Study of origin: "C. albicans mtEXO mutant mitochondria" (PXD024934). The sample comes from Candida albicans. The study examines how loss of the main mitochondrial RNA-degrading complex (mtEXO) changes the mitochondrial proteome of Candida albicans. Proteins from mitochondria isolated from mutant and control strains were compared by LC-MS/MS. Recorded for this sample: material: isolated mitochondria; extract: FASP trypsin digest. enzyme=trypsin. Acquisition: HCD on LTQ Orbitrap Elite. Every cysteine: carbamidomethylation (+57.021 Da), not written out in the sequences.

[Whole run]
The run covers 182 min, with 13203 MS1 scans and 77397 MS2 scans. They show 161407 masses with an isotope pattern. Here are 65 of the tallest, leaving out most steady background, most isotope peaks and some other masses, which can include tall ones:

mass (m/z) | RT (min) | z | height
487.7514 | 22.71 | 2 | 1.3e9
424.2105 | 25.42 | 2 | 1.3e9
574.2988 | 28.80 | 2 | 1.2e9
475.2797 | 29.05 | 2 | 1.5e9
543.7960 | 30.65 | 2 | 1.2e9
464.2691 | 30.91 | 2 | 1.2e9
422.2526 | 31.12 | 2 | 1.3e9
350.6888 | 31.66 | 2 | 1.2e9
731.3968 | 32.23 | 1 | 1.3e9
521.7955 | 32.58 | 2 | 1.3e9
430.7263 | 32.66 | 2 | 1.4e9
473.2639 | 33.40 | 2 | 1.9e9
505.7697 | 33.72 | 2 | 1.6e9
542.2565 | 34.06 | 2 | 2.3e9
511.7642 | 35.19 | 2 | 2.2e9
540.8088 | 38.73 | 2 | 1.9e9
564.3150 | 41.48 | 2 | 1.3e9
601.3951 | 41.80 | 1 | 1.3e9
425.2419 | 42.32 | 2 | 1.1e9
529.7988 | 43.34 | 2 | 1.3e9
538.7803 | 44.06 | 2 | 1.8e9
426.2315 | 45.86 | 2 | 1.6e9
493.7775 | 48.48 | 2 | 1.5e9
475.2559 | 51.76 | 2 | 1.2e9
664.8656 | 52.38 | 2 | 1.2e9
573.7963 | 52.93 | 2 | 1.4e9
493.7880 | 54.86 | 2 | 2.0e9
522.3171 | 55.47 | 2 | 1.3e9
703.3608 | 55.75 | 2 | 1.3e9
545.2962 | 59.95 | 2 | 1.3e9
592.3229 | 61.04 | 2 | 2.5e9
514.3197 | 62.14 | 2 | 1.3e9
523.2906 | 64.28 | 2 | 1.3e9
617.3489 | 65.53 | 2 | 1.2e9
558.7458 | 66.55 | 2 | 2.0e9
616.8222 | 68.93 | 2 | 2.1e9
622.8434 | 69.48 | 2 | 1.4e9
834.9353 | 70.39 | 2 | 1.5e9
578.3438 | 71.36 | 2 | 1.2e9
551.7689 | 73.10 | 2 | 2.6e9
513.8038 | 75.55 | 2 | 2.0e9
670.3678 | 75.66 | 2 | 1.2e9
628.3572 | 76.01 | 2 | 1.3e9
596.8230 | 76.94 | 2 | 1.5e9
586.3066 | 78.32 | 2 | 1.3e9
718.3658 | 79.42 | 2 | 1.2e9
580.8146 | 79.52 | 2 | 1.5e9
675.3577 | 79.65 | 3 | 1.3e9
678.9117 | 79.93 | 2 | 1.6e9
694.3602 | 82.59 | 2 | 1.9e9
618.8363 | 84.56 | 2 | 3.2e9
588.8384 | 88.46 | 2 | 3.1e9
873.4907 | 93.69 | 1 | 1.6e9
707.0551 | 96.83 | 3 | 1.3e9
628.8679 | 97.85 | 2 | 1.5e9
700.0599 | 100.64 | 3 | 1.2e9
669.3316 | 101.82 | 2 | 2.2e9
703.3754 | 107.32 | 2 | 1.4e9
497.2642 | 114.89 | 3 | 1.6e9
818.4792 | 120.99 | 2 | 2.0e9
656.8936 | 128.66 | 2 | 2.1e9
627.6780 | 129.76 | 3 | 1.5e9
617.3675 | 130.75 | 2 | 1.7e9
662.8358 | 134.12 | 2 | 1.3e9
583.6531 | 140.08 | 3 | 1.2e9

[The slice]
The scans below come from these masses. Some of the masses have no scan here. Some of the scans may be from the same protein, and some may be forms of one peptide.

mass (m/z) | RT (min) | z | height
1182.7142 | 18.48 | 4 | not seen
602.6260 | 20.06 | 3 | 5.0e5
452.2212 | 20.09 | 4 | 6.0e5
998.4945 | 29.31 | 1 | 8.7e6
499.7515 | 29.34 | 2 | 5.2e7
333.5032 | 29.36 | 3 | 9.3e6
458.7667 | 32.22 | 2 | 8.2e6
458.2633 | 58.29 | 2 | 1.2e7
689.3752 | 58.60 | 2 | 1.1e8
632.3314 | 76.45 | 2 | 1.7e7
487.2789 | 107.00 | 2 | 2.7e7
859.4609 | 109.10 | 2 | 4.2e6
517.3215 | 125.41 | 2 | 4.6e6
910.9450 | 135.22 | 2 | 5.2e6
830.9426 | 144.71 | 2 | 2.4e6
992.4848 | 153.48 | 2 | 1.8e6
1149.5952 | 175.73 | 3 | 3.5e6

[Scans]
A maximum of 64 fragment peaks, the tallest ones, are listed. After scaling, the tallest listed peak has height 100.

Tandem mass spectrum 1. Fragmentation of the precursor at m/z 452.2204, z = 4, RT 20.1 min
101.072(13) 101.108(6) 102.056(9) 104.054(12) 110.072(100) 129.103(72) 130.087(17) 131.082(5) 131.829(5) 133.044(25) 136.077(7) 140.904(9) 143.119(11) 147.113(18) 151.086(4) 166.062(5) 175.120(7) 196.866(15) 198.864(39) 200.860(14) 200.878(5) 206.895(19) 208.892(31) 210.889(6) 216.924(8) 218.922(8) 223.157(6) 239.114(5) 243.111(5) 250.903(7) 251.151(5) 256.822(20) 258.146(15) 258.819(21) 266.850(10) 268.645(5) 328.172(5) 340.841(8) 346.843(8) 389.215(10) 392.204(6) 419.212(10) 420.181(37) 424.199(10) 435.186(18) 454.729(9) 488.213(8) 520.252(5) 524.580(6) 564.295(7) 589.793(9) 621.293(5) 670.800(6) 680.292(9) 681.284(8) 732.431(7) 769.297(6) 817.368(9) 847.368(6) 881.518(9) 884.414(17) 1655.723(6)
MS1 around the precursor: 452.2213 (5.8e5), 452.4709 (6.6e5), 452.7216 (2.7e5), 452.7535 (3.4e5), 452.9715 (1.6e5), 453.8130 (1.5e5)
Labelled peaks: 101.072 Imm-Q, 101.108 a1, 104.054 Imm-M, 110.072 Imm-H, 129.103 y1-H2O, 130.087 y1-NH3, 133.044 Imm-C(cam), 147.113 y1, 258.146 y2-NH3, 389.215 y3, 488.213 y8++, 520.252 y4, 680.292 y5
Putative IDs:
* KVDTHIHHSACMNQK (90%)
From: AMP deaminase (CAALFM_C203360WA, Q5AHA6)

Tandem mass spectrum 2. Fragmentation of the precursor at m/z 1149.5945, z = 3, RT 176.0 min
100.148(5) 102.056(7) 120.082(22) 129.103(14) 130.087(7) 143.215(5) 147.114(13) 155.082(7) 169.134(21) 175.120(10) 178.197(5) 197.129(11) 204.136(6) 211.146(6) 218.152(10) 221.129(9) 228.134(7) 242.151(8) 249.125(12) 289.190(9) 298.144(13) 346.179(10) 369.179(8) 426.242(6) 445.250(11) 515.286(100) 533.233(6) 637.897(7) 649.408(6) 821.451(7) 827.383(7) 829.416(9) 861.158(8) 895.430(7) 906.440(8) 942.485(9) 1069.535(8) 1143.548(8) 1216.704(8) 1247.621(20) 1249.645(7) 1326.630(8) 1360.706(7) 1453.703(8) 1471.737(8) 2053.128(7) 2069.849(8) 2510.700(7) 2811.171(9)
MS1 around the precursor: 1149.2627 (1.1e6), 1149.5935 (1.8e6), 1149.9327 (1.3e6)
Labelled peaks: none made
Putative IDs: none found

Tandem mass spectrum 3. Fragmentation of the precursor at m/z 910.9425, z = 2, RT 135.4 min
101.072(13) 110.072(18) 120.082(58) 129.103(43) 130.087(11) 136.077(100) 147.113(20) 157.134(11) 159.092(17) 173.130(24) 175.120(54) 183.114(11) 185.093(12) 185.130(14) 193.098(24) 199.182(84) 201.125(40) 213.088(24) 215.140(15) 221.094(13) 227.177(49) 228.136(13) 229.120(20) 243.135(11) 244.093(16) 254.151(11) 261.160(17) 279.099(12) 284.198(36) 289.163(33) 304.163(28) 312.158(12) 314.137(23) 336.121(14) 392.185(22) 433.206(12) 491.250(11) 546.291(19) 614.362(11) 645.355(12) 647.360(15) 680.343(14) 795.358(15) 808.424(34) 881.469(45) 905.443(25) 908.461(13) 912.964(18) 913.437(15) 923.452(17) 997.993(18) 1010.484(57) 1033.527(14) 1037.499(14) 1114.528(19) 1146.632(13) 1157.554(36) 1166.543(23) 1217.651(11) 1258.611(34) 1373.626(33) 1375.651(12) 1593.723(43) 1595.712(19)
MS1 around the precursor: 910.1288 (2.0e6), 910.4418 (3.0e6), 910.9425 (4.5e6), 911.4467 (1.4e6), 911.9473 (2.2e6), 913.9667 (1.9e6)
Labelled peaks: 136.077 Imm-Y, 175.120 y1, 201.125 a2, 229.120 b2, 289.163 y2, 314.137 internal-PDT, 392.185 internal-DLY, 680.343 y5, 908.461 y7, 1037.499 y8, 1166.543 y9
Putative IDs:
* DLPDTLEELDLYDNR (90%)
From: Type 1 protein phosphatase-activating protein (SDS22, Q5AHH6)
Probable second peptide in the scan: LLGYDTFSDYVLEER/2 at m/z 910.44, with 227.177 b2, 284.198 b3, 304.163 y2, 433.206 y3, 546.291 y4, 808.424 y6, 923.452 y7, 1010.484 y8, 1157.554 y9, 1258.611 y10, 1373.626 y11, 1593.723 y13

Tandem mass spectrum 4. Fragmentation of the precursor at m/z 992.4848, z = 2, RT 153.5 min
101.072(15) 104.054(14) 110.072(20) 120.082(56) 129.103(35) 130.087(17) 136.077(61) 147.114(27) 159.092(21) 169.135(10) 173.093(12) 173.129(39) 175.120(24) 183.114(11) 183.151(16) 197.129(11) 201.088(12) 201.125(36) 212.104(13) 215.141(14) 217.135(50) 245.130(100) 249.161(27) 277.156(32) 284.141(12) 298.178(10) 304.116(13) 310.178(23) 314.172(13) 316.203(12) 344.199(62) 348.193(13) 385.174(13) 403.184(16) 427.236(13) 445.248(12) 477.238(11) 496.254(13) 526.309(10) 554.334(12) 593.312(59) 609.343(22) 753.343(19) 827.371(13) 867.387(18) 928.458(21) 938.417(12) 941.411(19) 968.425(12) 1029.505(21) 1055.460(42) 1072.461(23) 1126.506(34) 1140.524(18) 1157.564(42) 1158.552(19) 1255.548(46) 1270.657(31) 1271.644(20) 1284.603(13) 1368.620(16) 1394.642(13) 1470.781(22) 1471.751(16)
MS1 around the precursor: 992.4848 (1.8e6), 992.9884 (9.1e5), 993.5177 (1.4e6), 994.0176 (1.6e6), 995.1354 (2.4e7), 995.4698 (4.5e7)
Labelled peaks: 101.072 Imm-Q, 104.054 Imm-M, 129.103 y1-H2O, 130.087 y1-NH3, 136.077 Imm-Y, 147.114 y1, 249.161 a2, 277.156 b2, 348.193 b3, 477.238 b4, 938.417 y8, 1394.642 y12
Putative IDs:
* YLAEITQQVMEDLESSK (50%)
From: AMP deaminase (CAALFM_C203360WA, Q5AHA6), if the peptide is right

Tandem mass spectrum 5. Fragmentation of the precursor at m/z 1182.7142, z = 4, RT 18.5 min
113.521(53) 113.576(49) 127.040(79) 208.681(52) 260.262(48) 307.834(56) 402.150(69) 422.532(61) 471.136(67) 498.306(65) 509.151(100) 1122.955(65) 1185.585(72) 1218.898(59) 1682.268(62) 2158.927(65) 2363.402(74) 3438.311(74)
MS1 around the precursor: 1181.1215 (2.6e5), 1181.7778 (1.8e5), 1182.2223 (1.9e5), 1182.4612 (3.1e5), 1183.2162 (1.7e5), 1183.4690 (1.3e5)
Labelled peaks: none made
Putative IDs: no reliable match

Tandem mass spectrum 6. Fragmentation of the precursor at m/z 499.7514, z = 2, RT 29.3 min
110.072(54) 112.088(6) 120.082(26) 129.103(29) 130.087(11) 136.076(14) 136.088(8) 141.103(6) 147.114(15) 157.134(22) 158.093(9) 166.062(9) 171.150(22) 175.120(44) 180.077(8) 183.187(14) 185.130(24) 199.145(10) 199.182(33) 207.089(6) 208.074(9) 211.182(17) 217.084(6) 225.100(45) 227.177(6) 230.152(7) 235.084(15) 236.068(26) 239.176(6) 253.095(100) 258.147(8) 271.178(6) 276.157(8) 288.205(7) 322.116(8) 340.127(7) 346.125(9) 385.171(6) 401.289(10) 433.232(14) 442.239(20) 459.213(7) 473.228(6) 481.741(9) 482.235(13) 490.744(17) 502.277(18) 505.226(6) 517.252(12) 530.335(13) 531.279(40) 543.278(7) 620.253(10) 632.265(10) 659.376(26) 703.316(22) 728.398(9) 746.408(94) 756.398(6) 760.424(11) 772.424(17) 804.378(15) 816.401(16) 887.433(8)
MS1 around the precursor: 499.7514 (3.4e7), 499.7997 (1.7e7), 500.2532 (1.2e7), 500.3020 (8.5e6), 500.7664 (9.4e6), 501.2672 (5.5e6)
Labelled peaks: 110.072 Imm-H, 112.088 Imm-R-NH3, 158.093 y1-NH3, 175.120 y1, 199.182 internal-LI-CO, 217.084 internal-SE, 225.100 a2, 227.177 internal-LI, 253.095 b2, 271.178 y2-NH3, 288.205 y2, 322.116 b3-H2O, 340.127 b3, 346.125 internal-SEE, 401.289 y3, 433.232 y7-H2O++, 442.239 y7++, 459.213 internal-SEEL, 490.744 precursor-H2O++, 530.335 y4, 659.376 y5, 728.398 y6-H2O, 746.408 y6
Putative IDs:
* DHSEELIR (99%)
From: tRNA threonylcarbamoyladenosine dehydratase (HMA1, A0A1D8PG18)

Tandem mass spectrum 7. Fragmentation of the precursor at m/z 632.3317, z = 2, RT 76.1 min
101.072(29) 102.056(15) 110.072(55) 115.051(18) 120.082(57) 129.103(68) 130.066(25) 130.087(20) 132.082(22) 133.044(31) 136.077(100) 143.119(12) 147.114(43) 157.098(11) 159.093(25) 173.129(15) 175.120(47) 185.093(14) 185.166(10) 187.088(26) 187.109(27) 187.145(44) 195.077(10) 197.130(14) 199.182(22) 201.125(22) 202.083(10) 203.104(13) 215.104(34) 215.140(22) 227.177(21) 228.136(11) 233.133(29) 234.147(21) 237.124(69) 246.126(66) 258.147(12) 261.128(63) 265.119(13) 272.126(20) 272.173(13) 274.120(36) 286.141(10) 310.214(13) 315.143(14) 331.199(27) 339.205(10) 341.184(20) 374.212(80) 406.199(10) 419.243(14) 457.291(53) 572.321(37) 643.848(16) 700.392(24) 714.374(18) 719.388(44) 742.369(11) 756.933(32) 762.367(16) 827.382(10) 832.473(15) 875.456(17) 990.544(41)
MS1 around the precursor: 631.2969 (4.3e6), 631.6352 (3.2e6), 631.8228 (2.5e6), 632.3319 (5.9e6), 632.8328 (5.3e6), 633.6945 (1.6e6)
Labelled peaks: none made
Putative IDs: unassigned

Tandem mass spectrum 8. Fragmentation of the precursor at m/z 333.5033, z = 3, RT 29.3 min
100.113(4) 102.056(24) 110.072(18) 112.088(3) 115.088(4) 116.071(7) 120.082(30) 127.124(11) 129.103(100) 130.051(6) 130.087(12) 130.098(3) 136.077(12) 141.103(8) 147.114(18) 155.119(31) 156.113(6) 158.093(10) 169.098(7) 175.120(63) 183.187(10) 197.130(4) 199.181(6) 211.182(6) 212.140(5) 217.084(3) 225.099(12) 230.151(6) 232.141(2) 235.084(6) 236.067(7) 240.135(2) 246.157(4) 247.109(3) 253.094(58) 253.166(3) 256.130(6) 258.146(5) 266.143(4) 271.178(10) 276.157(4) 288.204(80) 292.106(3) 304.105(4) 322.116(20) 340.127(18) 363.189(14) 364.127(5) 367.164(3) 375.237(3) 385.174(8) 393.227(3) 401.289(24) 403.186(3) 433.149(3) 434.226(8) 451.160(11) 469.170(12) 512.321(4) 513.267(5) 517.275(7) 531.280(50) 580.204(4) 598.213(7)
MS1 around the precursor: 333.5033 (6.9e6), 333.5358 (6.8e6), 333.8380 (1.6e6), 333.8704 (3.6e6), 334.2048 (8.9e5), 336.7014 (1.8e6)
Same neutral mass as scan 6, in a different charge state and at about the same time. Shared peaks include that scan's b2, b3, y1, y2 and y3.
Labelled peaks: 102.056 Imm-E, 110.072 Imm-H, 112.088 Imm-R-NH3, 158.093 y1-NH3, 175.120 y1, 217.084 internal-SE, 225.099 a2, 253.094 b2, 271.178 y2-NH3, 288.204 y2, 322.116 b3-H2O, 340.127 b3, 401.289 y3, 451.160 b4-H2O, 469.170 b4, 512.321 y4-H2O, 580.204 b5-H2O, 598.213 b5
Putative IDs:
* DHSEELIR (99%)
From: tRNA threonylcarbamoyladenosine dehydratase (HMA1, A0A1D8PG18)

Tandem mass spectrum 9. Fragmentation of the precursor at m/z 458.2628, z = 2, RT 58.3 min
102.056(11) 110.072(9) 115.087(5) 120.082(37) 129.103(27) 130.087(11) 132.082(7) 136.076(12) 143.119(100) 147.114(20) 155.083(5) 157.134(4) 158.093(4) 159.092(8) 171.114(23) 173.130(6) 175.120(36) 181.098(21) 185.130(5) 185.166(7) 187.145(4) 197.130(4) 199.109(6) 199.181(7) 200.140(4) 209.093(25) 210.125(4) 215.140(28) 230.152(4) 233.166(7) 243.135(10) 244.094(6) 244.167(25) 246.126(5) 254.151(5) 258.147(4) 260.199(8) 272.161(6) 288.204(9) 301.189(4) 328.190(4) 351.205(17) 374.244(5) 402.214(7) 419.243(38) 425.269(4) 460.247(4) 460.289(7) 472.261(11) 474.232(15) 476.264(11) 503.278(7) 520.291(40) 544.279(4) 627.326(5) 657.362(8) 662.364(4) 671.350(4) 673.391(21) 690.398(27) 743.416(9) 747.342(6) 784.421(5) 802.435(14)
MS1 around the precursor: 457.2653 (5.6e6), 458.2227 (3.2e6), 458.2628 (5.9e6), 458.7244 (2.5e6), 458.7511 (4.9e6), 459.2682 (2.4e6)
Labelled peaks: 102.056 Imm-E, 129.103 y1-H2O, 130.087 y1-NH3, 147.114 y1, 215.140 a2, 243.135 b2, 260.199 y2, 272.161 a3, 374.244 y3, 673.391 y6, 784.421 y7-H2O, 802.435 y7
Putative IDs:
* IEGLENLK (95%)
From: Type 1 protein phosphatase-activating protein (SDS22, Q5AHH6)

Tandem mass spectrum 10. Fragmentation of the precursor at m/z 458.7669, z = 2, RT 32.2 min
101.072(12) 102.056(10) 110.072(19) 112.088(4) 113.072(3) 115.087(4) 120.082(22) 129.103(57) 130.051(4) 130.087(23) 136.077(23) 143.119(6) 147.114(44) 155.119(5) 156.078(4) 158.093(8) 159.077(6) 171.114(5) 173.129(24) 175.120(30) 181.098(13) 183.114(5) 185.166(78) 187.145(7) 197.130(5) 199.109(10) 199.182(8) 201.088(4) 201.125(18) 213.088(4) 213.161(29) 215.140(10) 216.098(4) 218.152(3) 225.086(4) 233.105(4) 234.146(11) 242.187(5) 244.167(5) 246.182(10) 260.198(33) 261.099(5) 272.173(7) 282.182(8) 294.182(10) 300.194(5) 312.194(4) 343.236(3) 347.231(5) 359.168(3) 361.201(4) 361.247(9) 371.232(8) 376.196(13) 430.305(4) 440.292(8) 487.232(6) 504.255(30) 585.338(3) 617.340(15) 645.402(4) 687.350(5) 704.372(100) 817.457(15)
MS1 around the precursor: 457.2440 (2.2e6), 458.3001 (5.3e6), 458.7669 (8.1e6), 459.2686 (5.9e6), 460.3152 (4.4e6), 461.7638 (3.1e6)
Labelled peaks: 101.072 Imm-Q, 112.088 Imm-R-NH3, 158.093 y1-NH3, 173.129 internal-LS-CO, 175.120 y1, 183.114 internal-LS-H2O, 185.166 a2, 201.125 internal-LS, 213.161 b2, 216.098 internal-QS, 282.182 b3-H2O, 300.194 b3, 359.168 y3-NH3, 376.196 y3, 487.232 y4-NH3, 504.255 y4, 617.340 y5, 687.350 y6-NH3, 704.372 y6, 817.457 y7
Putative IDs:
* VLSIQSNR (99%)
From: Type 1 protein phosphatase-activating protein (SDS22, Q5AHH6)

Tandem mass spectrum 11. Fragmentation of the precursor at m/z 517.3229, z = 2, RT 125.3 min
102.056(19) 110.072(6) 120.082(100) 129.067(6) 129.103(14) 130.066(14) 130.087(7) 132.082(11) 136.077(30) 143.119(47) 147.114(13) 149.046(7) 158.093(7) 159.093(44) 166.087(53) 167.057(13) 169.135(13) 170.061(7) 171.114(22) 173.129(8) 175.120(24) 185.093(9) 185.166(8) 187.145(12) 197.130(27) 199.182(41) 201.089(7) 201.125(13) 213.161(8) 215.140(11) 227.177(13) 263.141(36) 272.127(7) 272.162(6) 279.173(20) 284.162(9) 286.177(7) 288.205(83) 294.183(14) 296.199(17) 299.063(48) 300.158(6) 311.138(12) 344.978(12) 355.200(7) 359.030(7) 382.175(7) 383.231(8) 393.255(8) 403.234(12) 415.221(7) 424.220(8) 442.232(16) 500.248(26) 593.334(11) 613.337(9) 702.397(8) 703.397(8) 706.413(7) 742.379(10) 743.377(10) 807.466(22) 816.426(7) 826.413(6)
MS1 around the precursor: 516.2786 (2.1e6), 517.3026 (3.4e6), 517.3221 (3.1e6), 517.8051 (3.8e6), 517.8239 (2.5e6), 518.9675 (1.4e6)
Labelled peaks: 102.056 Imm-E, 120.082 Imm-F, 129.103 y1-H2O, 130.087 y1-NH3, 147.114 y1, 199.182 a2, 227.177 b2, 286.177 internal-TLA, 294.183 y2, 300.158 internal-AEV, 393.255 y3, 415.221 internal-TLAE, 593.334 y5, 706.413 y6, 807.466 y7
Putative IDs:
* ILTLAEVFK (99%)
From: AMP deaminase (CAALFM_C203360WA, Q5AHA6)

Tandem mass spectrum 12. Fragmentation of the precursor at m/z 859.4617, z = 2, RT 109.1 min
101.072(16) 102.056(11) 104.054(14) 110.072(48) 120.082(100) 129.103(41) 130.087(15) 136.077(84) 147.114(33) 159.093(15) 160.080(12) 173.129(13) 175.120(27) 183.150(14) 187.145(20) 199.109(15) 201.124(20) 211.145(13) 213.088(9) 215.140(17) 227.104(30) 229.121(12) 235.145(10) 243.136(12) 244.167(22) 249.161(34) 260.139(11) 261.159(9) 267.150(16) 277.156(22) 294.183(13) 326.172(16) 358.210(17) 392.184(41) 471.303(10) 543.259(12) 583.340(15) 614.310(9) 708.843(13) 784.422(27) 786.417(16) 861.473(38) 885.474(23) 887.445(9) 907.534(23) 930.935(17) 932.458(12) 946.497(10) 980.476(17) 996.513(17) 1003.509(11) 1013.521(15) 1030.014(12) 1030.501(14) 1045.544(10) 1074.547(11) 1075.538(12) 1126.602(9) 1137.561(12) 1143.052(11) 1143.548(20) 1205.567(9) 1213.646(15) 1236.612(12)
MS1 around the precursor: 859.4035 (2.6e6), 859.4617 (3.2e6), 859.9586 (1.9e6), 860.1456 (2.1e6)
Labelled peaks: 101.072 Imm-Q, 102.056 Imm-E, 129.103 y1-H2O, 130.087 y1-NH3, 136.077 Imm-Y, 147.114 y1, 244.167 y2, 249.161 a2, 277.156 b2, 358.210 y3, 392.184 b3, 784.422 y7, 885.474 y8, 996.513 y9-NH3, 1013.521 y9, 1213.646 y11
Putative IDs:
* YLDLSLQTPESLNPK (99%)
From: AMP deaminase (CAALFM_C203360WA, Q5AHA6)

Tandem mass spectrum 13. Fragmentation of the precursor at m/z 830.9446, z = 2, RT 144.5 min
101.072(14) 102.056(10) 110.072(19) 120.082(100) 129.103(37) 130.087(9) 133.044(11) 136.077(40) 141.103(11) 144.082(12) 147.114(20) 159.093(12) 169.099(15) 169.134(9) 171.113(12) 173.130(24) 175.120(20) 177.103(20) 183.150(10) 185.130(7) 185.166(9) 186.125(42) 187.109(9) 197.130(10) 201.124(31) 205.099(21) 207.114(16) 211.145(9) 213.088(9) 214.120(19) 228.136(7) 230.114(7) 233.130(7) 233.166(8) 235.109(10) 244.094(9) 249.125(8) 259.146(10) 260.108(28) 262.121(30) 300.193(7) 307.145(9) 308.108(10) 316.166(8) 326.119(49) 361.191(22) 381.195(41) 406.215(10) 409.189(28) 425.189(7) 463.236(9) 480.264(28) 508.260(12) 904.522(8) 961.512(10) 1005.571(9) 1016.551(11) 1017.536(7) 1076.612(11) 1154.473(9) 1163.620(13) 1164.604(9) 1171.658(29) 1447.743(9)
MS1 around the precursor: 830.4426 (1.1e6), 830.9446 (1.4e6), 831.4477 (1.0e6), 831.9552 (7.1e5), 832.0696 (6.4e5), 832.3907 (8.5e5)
Labelled peaks: 102.056 Imm-E, 120.082 Imm-F, 175.120 y1, 186.125 a2, 214.120 b2, 300.193 internal-VSL, 361.191 b3, 961.512 y8, 1171.658 y10
Putative IDs:
* NVFEPLFEVSLNPR (45%)
From: AMP deaminase (CAALFM_C203360WA, Q5AHA6), if the peptide is right

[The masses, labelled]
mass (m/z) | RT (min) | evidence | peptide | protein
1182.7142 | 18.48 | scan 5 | not assigned | -
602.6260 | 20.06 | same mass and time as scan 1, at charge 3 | KVDTHIHHSACMNQK | AMP deaminase (Q5AHA6)
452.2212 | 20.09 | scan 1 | KVDTHIHHSACMNQK | AMP deaminase (Q5AHA6)
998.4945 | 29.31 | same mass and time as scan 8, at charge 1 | DHSEELIR | HMA1
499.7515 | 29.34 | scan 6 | DHSEELIR | HMA1
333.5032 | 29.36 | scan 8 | DHSEELIR | HMA1
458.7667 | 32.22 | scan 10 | VLSIQSNR | SDS22
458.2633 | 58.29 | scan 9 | IEGLENLK | SDS22
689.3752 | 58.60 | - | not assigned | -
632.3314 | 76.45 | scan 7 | not assigned | -
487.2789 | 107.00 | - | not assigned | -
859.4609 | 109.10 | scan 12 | YLDLSLQTPESLNPK | AMP deaminase (Q5AHA6)
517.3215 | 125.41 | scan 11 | ILTLAEVFK | AMP deaminase (Q5AHA6)
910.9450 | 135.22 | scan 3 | DLPDTLEELDLYDNR | SDS22
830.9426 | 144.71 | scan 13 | NVFEPLFEVSLNPR (only a guess) | AMP deaminase (Q5AHA6), if the peptide is right
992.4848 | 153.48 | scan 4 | YLAEITQQVMEDLESSK (uncertain) | AMP deaminase (Q5AHA6), if the peptide is right
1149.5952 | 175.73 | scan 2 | not assigned | -

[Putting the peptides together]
- Scans 1, 11 and 12: 3 peptides of AMP deaminase (CAALFM_C203360WA, Q5AHA6). These scans cover residues 166-180, 321-335 and 360-368 of its 778 residues. Scans 4 and 13 may belong here too.
- Scans 3, 9 and 10: 3 peptides of Type 1 protein phosphatase-activating protein (SDS22, Q5AHH6). These scans cover residues 126-140, 244-251 and 255-262 of its 374 residues.